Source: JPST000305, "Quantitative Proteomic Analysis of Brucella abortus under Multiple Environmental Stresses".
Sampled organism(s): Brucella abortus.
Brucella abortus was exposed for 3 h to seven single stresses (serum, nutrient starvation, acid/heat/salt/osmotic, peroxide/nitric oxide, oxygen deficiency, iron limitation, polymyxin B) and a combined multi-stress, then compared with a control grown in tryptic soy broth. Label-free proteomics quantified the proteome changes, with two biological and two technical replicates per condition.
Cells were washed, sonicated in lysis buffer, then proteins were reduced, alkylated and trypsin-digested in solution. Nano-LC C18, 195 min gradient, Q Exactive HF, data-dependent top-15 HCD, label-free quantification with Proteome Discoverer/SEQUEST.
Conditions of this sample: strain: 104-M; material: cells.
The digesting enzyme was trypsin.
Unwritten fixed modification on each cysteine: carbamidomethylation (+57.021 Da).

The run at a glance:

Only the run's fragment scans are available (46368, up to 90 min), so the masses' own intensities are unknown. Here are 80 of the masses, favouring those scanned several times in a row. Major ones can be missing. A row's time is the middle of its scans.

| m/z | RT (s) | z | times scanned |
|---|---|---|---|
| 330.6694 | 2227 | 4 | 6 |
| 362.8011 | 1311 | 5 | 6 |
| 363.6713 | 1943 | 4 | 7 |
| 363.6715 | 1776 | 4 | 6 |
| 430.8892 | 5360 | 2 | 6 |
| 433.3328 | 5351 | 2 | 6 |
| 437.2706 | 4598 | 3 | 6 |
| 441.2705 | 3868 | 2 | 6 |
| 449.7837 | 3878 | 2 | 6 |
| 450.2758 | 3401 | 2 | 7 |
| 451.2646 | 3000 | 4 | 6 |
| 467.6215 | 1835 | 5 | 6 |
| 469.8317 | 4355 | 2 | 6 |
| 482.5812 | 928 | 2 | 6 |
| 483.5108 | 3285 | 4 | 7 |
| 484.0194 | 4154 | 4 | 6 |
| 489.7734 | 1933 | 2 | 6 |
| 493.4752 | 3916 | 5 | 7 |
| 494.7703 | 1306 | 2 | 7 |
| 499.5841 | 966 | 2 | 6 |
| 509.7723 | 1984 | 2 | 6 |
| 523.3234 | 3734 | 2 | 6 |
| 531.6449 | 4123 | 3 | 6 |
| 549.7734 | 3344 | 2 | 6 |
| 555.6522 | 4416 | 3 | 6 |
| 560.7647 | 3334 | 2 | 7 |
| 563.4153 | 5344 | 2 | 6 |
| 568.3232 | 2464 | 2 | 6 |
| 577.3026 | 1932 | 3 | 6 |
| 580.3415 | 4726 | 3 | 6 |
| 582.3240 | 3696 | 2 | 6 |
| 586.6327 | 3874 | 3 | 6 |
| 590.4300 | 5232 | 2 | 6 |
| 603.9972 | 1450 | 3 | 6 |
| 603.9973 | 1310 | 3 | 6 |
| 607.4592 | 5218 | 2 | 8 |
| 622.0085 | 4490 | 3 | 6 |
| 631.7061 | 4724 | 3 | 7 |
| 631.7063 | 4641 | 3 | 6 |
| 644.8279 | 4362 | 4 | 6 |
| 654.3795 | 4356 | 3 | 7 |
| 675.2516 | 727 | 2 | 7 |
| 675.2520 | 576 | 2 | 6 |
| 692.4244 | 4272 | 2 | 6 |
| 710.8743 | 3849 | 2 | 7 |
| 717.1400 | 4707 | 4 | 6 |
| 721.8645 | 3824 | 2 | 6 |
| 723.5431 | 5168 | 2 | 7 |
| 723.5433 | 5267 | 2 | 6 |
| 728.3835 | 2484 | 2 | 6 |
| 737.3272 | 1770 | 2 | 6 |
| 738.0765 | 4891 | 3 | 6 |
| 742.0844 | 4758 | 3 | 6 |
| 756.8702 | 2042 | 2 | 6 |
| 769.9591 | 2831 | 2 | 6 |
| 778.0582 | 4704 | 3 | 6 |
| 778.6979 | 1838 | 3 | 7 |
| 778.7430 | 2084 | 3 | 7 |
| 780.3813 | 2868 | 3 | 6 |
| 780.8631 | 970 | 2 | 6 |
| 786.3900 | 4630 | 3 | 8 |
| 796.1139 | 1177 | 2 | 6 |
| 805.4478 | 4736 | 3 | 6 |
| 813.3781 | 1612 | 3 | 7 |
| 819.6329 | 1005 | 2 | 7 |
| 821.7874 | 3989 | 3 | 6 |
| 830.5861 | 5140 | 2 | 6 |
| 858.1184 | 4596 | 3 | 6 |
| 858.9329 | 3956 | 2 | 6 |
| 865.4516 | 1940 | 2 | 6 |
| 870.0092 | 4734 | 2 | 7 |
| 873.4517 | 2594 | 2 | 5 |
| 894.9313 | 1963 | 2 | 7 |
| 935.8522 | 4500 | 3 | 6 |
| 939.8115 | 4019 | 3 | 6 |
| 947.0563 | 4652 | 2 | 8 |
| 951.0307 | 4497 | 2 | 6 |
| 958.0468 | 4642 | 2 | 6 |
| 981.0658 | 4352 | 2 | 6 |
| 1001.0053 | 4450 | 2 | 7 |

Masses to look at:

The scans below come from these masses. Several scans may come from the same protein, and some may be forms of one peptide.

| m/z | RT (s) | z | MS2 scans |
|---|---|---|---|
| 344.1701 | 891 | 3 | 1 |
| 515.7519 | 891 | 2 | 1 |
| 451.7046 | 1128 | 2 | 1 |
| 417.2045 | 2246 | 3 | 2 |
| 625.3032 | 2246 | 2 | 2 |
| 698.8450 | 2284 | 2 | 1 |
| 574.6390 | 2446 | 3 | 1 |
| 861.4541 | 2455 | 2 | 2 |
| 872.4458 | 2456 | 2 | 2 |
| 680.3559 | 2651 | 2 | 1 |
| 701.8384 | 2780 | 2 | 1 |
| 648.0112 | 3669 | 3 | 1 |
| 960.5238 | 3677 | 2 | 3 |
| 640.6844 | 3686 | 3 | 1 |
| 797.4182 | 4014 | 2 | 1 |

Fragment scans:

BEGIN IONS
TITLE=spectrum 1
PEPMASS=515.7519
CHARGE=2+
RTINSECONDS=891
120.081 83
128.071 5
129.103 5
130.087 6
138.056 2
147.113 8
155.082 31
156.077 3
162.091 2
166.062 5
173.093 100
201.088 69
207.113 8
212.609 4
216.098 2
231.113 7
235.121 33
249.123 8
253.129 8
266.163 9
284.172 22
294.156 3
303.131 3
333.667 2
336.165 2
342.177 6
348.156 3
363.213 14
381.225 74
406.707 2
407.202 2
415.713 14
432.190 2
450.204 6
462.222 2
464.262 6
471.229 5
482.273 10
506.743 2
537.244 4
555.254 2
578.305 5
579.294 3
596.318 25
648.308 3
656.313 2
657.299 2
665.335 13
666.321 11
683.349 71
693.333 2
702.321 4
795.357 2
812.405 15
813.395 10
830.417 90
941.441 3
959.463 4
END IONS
Interpretation: AEFSNTPHK (very strong, 99%)
From: Peptidyl-prolyl cis-trans isomerase (BruAb1_1099, Q57D44)
Peak labels: 120.081 is F immonium, 129.103 is y1-H2O, 130.087 is y1-NH3, 147.113 is y1, 173.093 is a2, 201.088 is b2, 216.098 is internal NT, 235.121 is internal PH, 266.163 is y2-H2O, 284.172 is y2, 303.131 is internal SNT, 333.667 is y6-NH3 2+, 336.165 is internal TPH, 342.177 is y6 2+, 348.156 is b3, 363.213 is y3-H2O, 381.225 is y3, 406.707 is y7-H2O 2+, 407.202 is y7-NH3 2+, 415.713 is y7 2+, 464.262 is y4-H2O, 471.229 is y8-H2O 2+, 482.273 is y4, 506.743 is parent-H2O 2+, 578.305 is y5-H2O, 579.294 is y5-NH3, 596.318 is y5, 665.335 is y6-H2O, 666.321 is y6-NH3, 683.349 is y6, 812.405 is y7-H2O, 813.395 is y7-NH3, 830.417 is y7, 941.441 is y8-H2O, 959.463 is y8

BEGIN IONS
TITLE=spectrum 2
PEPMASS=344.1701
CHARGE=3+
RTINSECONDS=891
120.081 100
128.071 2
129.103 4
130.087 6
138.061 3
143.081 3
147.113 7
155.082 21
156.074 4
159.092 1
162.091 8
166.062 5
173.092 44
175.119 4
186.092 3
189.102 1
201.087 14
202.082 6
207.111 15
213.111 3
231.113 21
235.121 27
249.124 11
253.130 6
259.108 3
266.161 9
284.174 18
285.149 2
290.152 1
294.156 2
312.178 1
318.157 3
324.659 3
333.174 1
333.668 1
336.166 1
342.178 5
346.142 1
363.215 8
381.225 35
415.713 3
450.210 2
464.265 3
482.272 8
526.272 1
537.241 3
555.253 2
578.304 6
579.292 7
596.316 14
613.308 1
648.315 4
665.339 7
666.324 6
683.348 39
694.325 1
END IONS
The same neutral mass as scan 1, in a different charge state and at about the same time. Shared peaks include scan 1's y1, y2, y3, y4, y5, y6, y6 2+ and y7 2+.
Interpretation: AEFSNTPHK (very strong, 99%)
From: Peptidyl-prolyl cis-trans isomerase (BruAb1_1099, Q57D44)
Peak labels: 120.081 is F immonium, 129.103 is y1-H2O, 130.087 is y1-NH3, 147.113 is y1, 173.092 is a2, 201.087 is b2, 202.082 is internal SN, 235.121 is internal PH, 266.161 is y2-H2O, 284.174 is y2, 318.157 is internal TPH-H2O, 333.174 is y6-H2O 2+, 333.668 is y6-NH3 2+, 336.166 is internal TPH, 342.178 is y6 2+, 363.215 is y3-H2O, 381.225 is y3, 415.713 is y7 2+, 450.210 is internal NTPH, 464.265 is y4-H2O, 482.272 is y4, 578.304 is y5-H2O, 579.292 is y5-NH3, 596.316 is y5, 665.339 is y6-H2O, 666.324 is y6-NH3, 683.348 is y6

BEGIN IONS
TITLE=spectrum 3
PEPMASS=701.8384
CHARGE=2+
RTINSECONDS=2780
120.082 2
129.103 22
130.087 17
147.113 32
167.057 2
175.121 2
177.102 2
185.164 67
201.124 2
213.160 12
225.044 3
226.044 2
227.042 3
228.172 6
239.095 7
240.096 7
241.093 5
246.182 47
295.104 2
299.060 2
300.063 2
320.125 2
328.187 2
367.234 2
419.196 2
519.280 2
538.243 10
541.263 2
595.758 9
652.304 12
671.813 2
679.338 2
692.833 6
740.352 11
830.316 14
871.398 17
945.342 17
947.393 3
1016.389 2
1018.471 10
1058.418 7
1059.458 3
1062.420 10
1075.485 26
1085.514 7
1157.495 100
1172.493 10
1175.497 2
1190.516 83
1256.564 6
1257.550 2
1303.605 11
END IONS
Interpretation: VIDGFMAQTGDVK plus a sodium ion in place of a proton (+21.982 Da), site not determined (strong, 90%)
From: Peptidyl-prolyl cis-trans isomerase (BruAb1_1099, Q57D44)
Peak labels: 120.082 is F immonium, 129.103 is y1-H2O, 130.087 is y1-NH3, 147.113 is y1, 185.164 is a2, 213.160 is b2, 228.172 is y2-H2O, 246.182 is y2, 320.125 is internal DGF, 328.187 is b3, 538.243 is y10 2+, 541.263 is y5, 595.758 is y11 2+, 652.304 is y12 2+, 692.833 is parent-H2O 2+, 740.352 is y7, 871.398 is y8, 1018.471 is y9, 1075.485 is y10, 1157.495 is b11, 1172.493 is y11-H2O, 1190.516 is y11, 1256.564 is b12, 1303.605 is y12

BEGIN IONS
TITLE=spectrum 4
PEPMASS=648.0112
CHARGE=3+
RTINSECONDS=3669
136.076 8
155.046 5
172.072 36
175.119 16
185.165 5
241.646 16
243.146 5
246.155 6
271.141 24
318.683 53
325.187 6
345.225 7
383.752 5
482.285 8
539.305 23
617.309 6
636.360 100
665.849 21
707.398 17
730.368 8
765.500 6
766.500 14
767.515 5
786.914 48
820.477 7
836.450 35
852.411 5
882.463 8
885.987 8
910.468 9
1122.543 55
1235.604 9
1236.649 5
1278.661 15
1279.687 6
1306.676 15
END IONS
Interpretation: GNVVLELYPDLAPGHVAR plus a sodium ion in place of a proton (+21.982 Da), site not determined (strong, 90%)
From: Peptidyl-prolyl cis-trans isomerase (BruAb1_1099, Q57D44)
Peak labels: 136.076 is Y immonium, 155.046 is b2-NH3, 172.072 is b2, 175.119 is y1, 241.646 is y4 2+, 243.146 is a3, 246.155 is y2, 271.141 is b3, 318.683 is y6 2+, 345.225 is y3, 482.285 is y4, 539.305 is y5, 636.360 is y6, 665.849 is y12 2+, 707.398 is y7, 730.368 is y13 2+, 786.914 is y14 2+, 820.477 is y8, 836.450 is y15 2+, 885.987 is y16 2+, 1122.543 is b10, 1306.676 is b12

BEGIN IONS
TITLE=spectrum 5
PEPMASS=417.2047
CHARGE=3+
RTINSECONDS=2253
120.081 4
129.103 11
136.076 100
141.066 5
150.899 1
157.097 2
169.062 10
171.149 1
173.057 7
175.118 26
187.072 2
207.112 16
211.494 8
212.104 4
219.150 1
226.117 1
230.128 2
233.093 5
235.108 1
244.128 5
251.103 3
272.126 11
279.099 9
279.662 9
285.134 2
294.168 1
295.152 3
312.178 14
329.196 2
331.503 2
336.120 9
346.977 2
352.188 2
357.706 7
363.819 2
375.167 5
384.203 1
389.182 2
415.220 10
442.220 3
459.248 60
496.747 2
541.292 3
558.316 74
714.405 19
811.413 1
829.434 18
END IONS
Interpretation: EGAYDGVVFHR (very strong, 99%)
From: Peptidyl-prolyl cis-trans isomerase (BruAb1_1099, Q57D44)
Peak labels: 120.081 is F immonium, 129.103 is internal GV-CO, 136.076 is Y immonium, 157.097 is internal GV, 169.062 is b2-H2O, 173.057 is internal DG, 175.118 is y1, 187.072 is b2, 207.112 is internal AY-CO, 230.128 is y3 2+, 235.108 is internal AY, 251.103 is internal YD-CO, 272.126 is internal DGV, 279.099 is internal YD, 279.662 is y4 2+, 285.134 is internal FH, 294.168 is y2-H2O, 295.152 is y2-NH3, 312.178 is y2, 329.196 is y5 2+, 331.503 is y8 3+, 336.120 is internal YDG, 357.706 is y6 2+, 384.203 is internal VFH, 415.220 is y7 2+, 442.220 is y3-NH3, 459.248 is y3, 496.747 is y8 2+, 541.292 is y4-NH3, 558.316 is y4, 714.405 is y6, 829.434 is y7

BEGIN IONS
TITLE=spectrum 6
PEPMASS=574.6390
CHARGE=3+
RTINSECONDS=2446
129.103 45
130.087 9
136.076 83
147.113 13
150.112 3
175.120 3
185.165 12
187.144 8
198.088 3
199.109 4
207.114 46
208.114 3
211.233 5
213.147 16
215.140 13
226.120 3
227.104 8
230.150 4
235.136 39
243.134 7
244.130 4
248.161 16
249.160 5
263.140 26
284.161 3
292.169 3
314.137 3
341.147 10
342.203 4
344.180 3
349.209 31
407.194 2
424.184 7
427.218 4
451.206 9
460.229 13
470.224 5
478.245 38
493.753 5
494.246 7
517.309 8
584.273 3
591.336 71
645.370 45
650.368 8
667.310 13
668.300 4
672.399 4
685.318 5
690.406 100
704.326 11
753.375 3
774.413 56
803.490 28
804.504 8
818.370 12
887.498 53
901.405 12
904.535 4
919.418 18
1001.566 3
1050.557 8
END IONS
Interpretation: AYKDPENTLVLETTK (very strong, 99%)
From: Peptidyl-prolyl cis-trans isomerase (BruAb1_1099, Q57D44)
Peak labels: 129.103 is y1-H2O, 130.087 is y1-NH3, 136.076 is Y immonium, 147.113 is y1, 187.144 is internal TL-CO, 199.109 is internal PE-CO, 207.114 is a2, 215.140 is internal TL, 227.104 is internal PE, 230.150 is y2-H2O, 243.134 is internal LE, 244.130 is internal KD, 248.161 is y2, 341.147 is internal PEN, 342.203 is internal VLE, 344.180 is internal LET, 349.209 is y3, 407.194 is internal YKD, 451.206 is b8-H2O 2+, 470.224 is internal KDPE, 591.336 is y5, 672.399 is y6-H2O, 690.406 is y6, 704.326 is b6, 803.490 is y7, 818.370 is b7, 901.405 is b8-H2O, 904.535 is y8, 919.418 is b8

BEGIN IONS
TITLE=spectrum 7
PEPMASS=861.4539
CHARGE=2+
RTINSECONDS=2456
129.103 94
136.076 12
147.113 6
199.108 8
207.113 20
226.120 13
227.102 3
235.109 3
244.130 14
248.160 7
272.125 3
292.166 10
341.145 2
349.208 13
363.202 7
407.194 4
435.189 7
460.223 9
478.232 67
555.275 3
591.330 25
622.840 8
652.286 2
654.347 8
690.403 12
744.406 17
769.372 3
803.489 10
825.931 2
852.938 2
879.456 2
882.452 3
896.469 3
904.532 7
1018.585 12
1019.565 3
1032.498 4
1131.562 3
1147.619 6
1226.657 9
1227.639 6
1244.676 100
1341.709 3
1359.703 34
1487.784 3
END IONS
Same neutral mass as scan 6, in a different charge state and at about the same time. The peaks in common include that scan's y1, y2, y3, y5, y6, y7 and y8.
Interpretation: AYKDPENTLVLETTK (very strong, 99%)
From: Peptidyl-prolyl cis-trans isomerase (BruAb1_1099, Q57D44)
Peak labels: 129.103 is y1-H2O, 136.076 is Y immonium, 147.113 is y1, 199.108 is internal PE-CO, 207.113 is a2, 227.102 is internal PE, 235.109 is b2, 244.130 is internal KD, 248.160 is y2, 292.166 is internal YK, 341.145 is internal PEN, 349.208 is y3, 363.202 is b3, 407.194 is internal YKD, 460.223 is b4-H2O, 478.232 is b4, 555.275 is internal PENTL, 591.330 is y5, 622.840 is b11 2+, 654.347 is internal PENTLV, 690.403 is y6, 744.406 is y13 2+, 803.489 is y7, 825.931 is y14 2+, 852.938 is parent-NH3 2+, 904.532 is y8, 1018.585 is y9, 1032.498 is b9, 1131.562 is b10, 1147.619 is y10, 1226.657 is b11-H2O, 1227.639 is b11-NH3, 1244.676 is b11, 1341.709 is y12-H2O, 1359.703 is y12, 1487.784 is y13

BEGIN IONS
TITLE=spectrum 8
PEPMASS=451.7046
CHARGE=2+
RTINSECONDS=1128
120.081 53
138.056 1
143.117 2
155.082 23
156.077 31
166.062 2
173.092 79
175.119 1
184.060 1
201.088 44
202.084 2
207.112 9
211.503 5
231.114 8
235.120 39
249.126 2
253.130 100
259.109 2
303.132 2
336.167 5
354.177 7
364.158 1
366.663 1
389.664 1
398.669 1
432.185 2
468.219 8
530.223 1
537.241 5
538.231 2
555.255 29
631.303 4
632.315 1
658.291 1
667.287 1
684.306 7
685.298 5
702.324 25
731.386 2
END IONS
Relative to scan 2, the neutral mass is about 128.09 Da lighter. The peaks in common include that scan's b2. Shifted by that mass: scan 2's y2 to 156.077 (y1 here), y3 to 253.130 (y2 here), y4 to 354.177 (y3 here), y5 to 468.219 (y4 here), y6 to 555.255 (y5 here).
Interpretation: AEFSNTPH (very strong, 99%)
From: Peptidyl-prolyl cis-trans isomerase (BruAb1_1099, Q57D44)
Peak labels: 120.081 is F immonium, 156.077 is y1, 173.092 is a2, 201.088 is b2, 202.084 is internal SN, 235.120 is y2-H2O, 253.130 is y2, 303.132 is internal SNT, 336.167 is y3-H2O, 354.177 is y3, 468.219 is y4, 537.241 is y5-H2O, 538.231 is y5-NH3, 555.255 is y5, 684.306 is y6-H2O, 685.298 is y6-NH3, 702.324 is y6

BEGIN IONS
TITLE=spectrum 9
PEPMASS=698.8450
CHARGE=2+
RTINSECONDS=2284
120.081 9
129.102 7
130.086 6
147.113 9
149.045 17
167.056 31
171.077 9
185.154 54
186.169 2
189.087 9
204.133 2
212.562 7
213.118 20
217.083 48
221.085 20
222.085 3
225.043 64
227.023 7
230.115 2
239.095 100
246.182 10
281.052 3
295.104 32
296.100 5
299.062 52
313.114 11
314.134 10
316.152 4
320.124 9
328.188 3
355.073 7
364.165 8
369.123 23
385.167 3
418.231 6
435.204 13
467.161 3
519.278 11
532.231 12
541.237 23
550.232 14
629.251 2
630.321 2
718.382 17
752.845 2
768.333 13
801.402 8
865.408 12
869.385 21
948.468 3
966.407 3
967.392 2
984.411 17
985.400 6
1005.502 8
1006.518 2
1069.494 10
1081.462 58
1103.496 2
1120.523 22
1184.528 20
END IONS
Relative to scan 3, this peptide measures about 5.99 Da lighter. The peaks in common include scan 3's b3, y1 and y2. Shifted by that mass: that scan's y8 to 865.408, y10 to 1069.494, y11 to 1184.528.
Interpretation: VIDGFM[Oxidation]AQTGDVK (strong, 90%)
From: Peptidyl-prolyl cis-trans isomerase (BruAb1_1099, Q57D44)
Peak labels: 120.081 is F immonium, 129.102 is y1-H2O, 130.086 is y1-NH3, 147.113 is y1, 246.182 is y2, 328.188 is b3, 418.231 is y4, 519.278 is y5, 865.408 is y8, 1005.502 is y10-CH4SO, 1069.494 is y10, 1120.523 is y11-CH4SO, 1184.528 is y11
Another precursor seems to contribute: TDVPDTAFDACGK, charge 2, m/z 698.81; its peaks: 204.133 is y2, 217.083 is b2, 316.152 is b3, 364.165 is y3, 435.204 is y4, 550.232 is y5, 768.333 is y7, 869.385 is y8, 984.411 is y9, 1081.462 is y10

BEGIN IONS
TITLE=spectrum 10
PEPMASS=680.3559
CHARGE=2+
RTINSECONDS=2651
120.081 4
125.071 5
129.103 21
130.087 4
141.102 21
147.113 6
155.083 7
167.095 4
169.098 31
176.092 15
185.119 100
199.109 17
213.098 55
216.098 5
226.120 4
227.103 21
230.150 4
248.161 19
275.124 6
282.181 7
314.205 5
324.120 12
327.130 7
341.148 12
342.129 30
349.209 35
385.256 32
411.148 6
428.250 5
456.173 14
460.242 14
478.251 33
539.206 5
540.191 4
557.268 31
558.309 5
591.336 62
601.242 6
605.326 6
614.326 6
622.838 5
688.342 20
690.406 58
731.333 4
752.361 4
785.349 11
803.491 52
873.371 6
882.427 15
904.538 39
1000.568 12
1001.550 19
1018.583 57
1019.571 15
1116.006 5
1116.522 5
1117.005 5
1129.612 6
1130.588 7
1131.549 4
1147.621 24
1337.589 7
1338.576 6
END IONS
Relative to scan 7, this peptide measures about 362.20 Da lighter. Shared peaks include scan 7's y2, y3, y5, y6, y7, y8, y9 and y10.
Interpretation: DPENTLVLETTK (very strong, 99%)
From: Peptidyl-prolyl cis-trans isomerase (BruAb1_1099, Q57D44)
Peak labels: 129.103 is y1-H2O, 130.087 is y1-NH3, 147.113 is y1, 199.109 is internal PE-CO, 216.098 is internal NT, 227.103 is internal PE, 230.150 is y2-H2O, 248.161 is y2, 324.120 is b3-H2O, 341.148 is internal PEN, 342.129 is b3, 349.209 is y3, 428.250 is internal NTLV, 456.173 is b4, 460.242 is y4-H2O, 478.251 is y4, 539.206 is b5-H2O, 540.191 is b5-NH3, 591.336 is y5, 614.326 is y11-NH3 2+, 622.838 is y11 2+, 690.406 is y6, 803.491 is y7, 904.538 is y8, 1000.568 is y9-H2O, 1001.550 is y9-NH3, 1018.583 is y9, 1129.612 is y10-H2O, 1130.588 is y10-NH3, 1147.621 is y10
Another precursor seems to contribute: IVPALAAGGHYDPGNTHHHLGPEGDGHMGDLPR, charge 5, m/z 679.93; its peaks: 385.256 is y3, 688.342 is y6, 882.427 is y8, 1337.589 is y13

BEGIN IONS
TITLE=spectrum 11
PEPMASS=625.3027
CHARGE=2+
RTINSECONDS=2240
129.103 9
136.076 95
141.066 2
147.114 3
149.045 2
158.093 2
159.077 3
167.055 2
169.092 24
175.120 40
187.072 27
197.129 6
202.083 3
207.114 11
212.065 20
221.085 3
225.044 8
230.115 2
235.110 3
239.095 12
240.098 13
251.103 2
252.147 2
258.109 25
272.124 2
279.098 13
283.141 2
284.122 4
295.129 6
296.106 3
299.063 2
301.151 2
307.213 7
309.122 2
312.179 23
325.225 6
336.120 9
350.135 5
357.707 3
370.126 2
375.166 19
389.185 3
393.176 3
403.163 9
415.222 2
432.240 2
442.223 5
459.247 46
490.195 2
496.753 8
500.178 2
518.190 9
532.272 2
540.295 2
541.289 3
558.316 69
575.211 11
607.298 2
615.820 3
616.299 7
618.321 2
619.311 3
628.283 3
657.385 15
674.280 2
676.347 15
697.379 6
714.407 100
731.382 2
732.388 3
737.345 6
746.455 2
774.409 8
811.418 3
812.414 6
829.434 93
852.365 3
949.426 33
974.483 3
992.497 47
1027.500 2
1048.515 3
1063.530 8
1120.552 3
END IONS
The same neutral mass as scan 5, at another charge and at about the same time. The peaks in common include scan 5's y2, y3, y4, y6, y6 2+, y7, y7 2+ and y8 2+.
Interpretation: EGAYDGVVFHR (very strong, 99%)
From: Peptidyl-prolyl cis-trans isomerase (BruAb1_1099, Q57D44)
Peak labels: 136.076 is Y immonium, 158.093 is y1-NH3, 159.077 is a2, 175.120 is y1, 187.072 is b2, 207.114 is internal AY-CO, 230.115 is a3, 235.110 is internal AY, 240.098 is b3-H2O, 251.103 is internal YD-CO, 258.109 is b3, 272.124 is internal DGV, 279.098 is internal YD, 312.179 is y2, 336.120 is internal YDG, 350.135 is internal AYD, 357.707 is y6 2+, 403.163 is b4-H2O, 415.222 is y7 2+, 442.223 is y3-NH3, 459.247 is y3, 496.753 is y8 2+, 518.190 is b5-H2O, 532.272 is y9 2+, 541.289 is y4-NH3, 558.316 is y4, 575.211 is b6-H2O, 616.299 is parent-H2O 2+, 657.385 is y5, 674.280 is b7-H2O, 697.379 is y6-NH3, 714.407 is y6, 811.418 is y7-H2O, 812.414 is y7-NH3, 829.434 is y7, 974.483 is y8-H2O, 992.497 is y8, 1063.530 is y9, 1120.552 is y10

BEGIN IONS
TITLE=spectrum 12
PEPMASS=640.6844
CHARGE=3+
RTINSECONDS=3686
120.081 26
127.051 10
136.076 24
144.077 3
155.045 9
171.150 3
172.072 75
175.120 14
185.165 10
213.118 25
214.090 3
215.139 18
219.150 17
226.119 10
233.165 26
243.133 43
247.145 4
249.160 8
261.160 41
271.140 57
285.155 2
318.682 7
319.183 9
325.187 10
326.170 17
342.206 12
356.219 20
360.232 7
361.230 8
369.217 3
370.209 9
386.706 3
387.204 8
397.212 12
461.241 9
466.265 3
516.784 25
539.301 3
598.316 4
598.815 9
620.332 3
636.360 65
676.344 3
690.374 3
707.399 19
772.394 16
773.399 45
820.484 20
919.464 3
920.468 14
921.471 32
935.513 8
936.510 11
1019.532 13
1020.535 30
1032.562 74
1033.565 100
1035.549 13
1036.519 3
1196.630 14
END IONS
Against scan 4, the neutral mass is about 21.98 Da lighter. Recurring here: scan 4's b2, b3, y1, y5, y6, y6 2+, y7 and y8.
Interpretation: GNVVLELYPDLAPGHVAR (very strong, 99%)
From: Peptidyl-prolyl cis-trans isomerase (BruAb1_1099, Q57D44)
Peak labels: 136.076 is Y immonium, 144.077 is a2, 155.045 is b2-NH3, 172.072 is b2, 175.120 is y1, 226.119 is internal APG, 271.140 is b3, 318.682 is y6 2+, 326.170 is internal PDL, 342.206 is internal VLE, 356.219 is internal LEL, 370.209 is b4, 397.212 is internal PDLA, 466.265 is b5-NH3, 516.784 is y10 2+, 539.301 is y5, 598.316 is y11 2+, 636.360 is y6, 690.374 is y7-NH3, 707.399 is y7, 820.484 is y8, 935.513 is y9, 1032.562 is y10, 1196.630 is b11-NH3

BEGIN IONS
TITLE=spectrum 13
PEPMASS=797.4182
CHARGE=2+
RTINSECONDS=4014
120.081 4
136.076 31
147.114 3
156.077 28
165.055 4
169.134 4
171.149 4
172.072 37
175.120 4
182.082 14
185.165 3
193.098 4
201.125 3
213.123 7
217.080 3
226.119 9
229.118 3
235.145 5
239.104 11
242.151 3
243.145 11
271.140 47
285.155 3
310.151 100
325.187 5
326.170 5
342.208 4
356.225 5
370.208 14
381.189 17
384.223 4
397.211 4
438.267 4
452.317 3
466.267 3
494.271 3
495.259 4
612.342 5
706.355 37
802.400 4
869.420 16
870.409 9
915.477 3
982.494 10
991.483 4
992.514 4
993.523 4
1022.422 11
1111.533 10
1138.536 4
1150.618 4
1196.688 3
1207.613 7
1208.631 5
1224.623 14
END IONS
Compared with scan 12, the neutral mass is about 326.21 Da lighter. Recurring here: scan 12's b2, b3 and b4. Shifted by that mass: scan 12's y6 to 310.151 (y3 here), y7 to 381.189 (y4 here), y8 to 494.271 (y5 here), y10 to 706.355 (y7 here).
Interpretation: GNVVLELYPDLAPGH (very strong, 99%)
From: Peptidyl-prolyl cis-trans isomerase (BruAb1_1099, Q57D44)
Peak labels: 136.076 is Y immonium, 156.077 is y1, 172.072 is b2, 201.125 is internal DL-CO, 226.119 is internal APG, 229.118 is internal DL, 243.145 is a3, 271.140 is b3, 310.151 is y3, 326.170 is internal PDL, 370.208 is b4, 381.189 is y4, 397.211 is internal PDLA, 466.267 is b5-NH3, 494.271 is y5, 612.342 is b6, 706.355 is y7, 869.420 is y8, 982.494 is y9, 1111.533 is y10, 1224.623 is y11

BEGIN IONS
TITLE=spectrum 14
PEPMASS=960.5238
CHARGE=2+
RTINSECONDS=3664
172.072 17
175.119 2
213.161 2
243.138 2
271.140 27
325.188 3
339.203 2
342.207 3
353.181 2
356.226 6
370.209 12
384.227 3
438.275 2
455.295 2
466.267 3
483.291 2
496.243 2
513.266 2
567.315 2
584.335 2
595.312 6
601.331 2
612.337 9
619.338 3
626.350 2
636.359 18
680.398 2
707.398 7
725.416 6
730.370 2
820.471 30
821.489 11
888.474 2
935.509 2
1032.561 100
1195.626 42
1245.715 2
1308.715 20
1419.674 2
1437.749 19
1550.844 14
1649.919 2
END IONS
Same neutral mass as scan 12, at another charge and at about the same time. The peaks in common include scan 12's b3, b4, y1, y6, y7, y8, y9 and y10.
Interpretation: GNVVLELYPDLAPGHVAR (very strong, 99%)
From: Peptidyl-prolyl cis-trans isomerase (BruAb1_1099, Q57D44)
Peak labels: 172.072 is b2, 175.119 is y1, 213.161 is internal VL, 271.140 is b3, 339.203 is internal LAPG, 353.181 is b4-NH3, 370.209 is b4, 466.267 is b5-NH3, 483.291 is b5, 595.312 is b6-NH3, 612.337 is b6, 619.338 is y6-NH3, 636.359 is y6, 707.398 is y7, 725.416 is b7, 820.471 is y8, 888.474 is b8, 935.509 is y9, 1032.561 is y10, 1195.626 is y11, 1308.715 is y12, 1437.749 is y13, 1550.844 is y14, 1649.919 is y15

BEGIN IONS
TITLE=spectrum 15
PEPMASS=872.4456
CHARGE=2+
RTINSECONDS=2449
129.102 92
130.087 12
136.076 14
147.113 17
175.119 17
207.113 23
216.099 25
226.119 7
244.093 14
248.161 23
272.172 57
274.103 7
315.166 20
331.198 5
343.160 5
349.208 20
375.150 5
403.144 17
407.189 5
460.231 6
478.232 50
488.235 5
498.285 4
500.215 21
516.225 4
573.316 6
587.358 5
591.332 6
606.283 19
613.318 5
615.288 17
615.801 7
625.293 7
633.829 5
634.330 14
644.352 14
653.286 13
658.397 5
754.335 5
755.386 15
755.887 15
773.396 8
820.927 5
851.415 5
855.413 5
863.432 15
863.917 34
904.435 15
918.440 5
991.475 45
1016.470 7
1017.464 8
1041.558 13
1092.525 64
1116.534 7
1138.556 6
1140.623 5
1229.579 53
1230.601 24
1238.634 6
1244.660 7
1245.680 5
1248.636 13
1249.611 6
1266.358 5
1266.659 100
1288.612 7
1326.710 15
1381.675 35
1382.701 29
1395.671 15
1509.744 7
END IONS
Relative to scan 6, the neutral mass is about 21.98 Da heavier. Shared peaks include scan 6's y1, y2, y3 and y5.
Interpretation: AYKDPENTLVLETTK + a sodium ion in place of a proton (+21.982 Da) (site open) (strong, 90%)
From: Peptidyl-prolyl cis-trans isomerase (BruAb1_1099, Q57D44)
Peak labels: 129.102 is y1-H2O, 130.087 is y1-NH3, 136.076 is Y immonium, 147.113 is y1, 207.113 is a2, 248.161 is y2, 331.198 is y3-H2O, 349.208 is y3, 460.231 is y4-H2O, 478.232 is b4, 573.316 is y5-H2O, 591.332 is y5, 633.829 is b11 2+, 755.386 is y13 2+, 755.887 is y13 2+ isotope, 863.432 is parent-H2O 2+, 863.917 is parent-NH3 2+, 1238.634 is a11, 1248.636 is b11-H2O, 1249.611 is b11-NH3, 1266.659 is b11, 1381.675 is y12, 1395.671 is b12

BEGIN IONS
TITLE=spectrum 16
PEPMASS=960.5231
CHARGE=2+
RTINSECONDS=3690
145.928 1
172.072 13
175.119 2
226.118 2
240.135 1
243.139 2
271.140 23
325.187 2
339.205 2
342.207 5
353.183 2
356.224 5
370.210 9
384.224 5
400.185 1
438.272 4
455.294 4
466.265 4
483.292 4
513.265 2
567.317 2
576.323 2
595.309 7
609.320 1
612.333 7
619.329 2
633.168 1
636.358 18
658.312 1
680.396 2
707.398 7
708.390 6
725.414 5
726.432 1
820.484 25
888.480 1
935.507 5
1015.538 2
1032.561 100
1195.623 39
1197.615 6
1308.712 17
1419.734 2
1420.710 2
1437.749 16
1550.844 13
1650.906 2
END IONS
Same neutral mass as scan 12, in a different charge state and at about the same time. Shared peaks include scan 12's b3, b4, y1, y6, y7, y8, y9 and y10.
Interpretation: GNVVLELYPDLAPGHVAR (very strong, 99%)
From: Peptidyl-prolyl cis-trans isomerase (BruAb1_1099, Q57D44)
Peak labels: 172.072 is b2, 175.119 is y1, 226.118 is internal APG, 271.140 is b3, 339.205 is internal LAPG, 353.183 is b4-NH3, 370.210 is b4, 466.265 is b5-NH3, 483.292 is b5, 595.309 is b6-NH3, 612.333 is b6, 619.329 is y6-NH3, 636.358 is y6, 707.398 is y7, 708.390 is b7-NH3, 725.414 is b7, 820.484 is y8, 888.480 is b8, 935.507 is y9, 1015.538 is y10-NH3, 1032.561 is y10, 1195.623 is y11, 1308.712 is y12, 1419.734 is y13-H2O, 1420.710 is y13-NH3, 1437.749 is y13, 1550.844 is y14

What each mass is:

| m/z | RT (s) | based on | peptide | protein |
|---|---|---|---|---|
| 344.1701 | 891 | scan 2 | AEFSNTPHK | Peptidyl-prolyl cis-trans isomerase (Q57D44) |
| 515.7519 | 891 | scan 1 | AEFSNTPHK | Peptidyl-prolyl cis-trans isomerase (Q57D44) |
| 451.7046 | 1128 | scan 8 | AEFSNTPH | Peptidyl-prolyl cis-trans isomerase (Q57D44) |
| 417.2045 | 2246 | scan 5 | EGAYDGVVFHR | Peptidyl-prolyl cis-trans isomerase (Q57D44) |
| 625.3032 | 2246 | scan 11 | EGAYDGVVFHR | Peptidyl-prolyl cis-trans isomerase (Q57D44) |
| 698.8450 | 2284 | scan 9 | VIDGFM[Oxidation]AQTGDVK | Peptidyl-prolyl cis-trans isomerase (Q57D44) |
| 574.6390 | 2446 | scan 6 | AYKDPENTLVLETTK | Peptidyl-prolyl cis-trans isomerase (Q57D44) |
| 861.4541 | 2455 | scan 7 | AYKDPENTLVLETTK | Peptidyl-prolyl cis-trans isomerase (Q57D44) |
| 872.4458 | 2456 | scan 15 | AYKDPENTLVLETTK and a sodium ion in place of a proton (+21.982 Da), position not fixed by the fragments | Peptidyl-prolyl cis-trans isomerase (Q57D44) |
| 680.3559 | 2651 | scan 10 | DPENTLVLETTK | Peptidyl-prolyl cis-trans isomerase (Q57D44) |
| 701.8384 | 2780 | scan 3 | VIDGFMAQTGDVK and a sodium ion in place of a proton (+21.982 Da), position not fixed by the fragments | Peptidyl-prolyl cis-trans isomerase (Q57D44) |
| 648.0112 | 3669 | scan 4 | GNVVLELYPDLAPGHVAR plus a sodium ion in place of a proton (+21.982 Da), site not determined | Peptidyl-prolyl cis-trans isomerase (Q57D44) |
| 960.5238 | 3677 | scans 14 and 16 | GNVVLELYPDLAPGHVAR | Peptidyl-prolyl cis-trans isomerase (Q57D44) |
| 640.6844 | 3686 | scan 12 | GNVVLELYPDLAPGHVAR | Peptidyl-prolyl cis-trans isomerase (Q57D44) |
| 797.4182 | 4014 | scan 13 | GNVVLELYPDLAPGH | Peptidyl-prolyl cis-trans isomerase (Q57D44) |

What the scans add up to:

- Scans 1, 2, 3, 4, 5, 6, 7, 8, 9, 10, 11, 12, 13, 14, 15 and 16: 8 peptides of Peptidyl-prolyl cis-trans isomerase (BruAb1_1099, Q57D44). These scans cover residues 2-34, 41-64 and 90-98 of its 168 residues.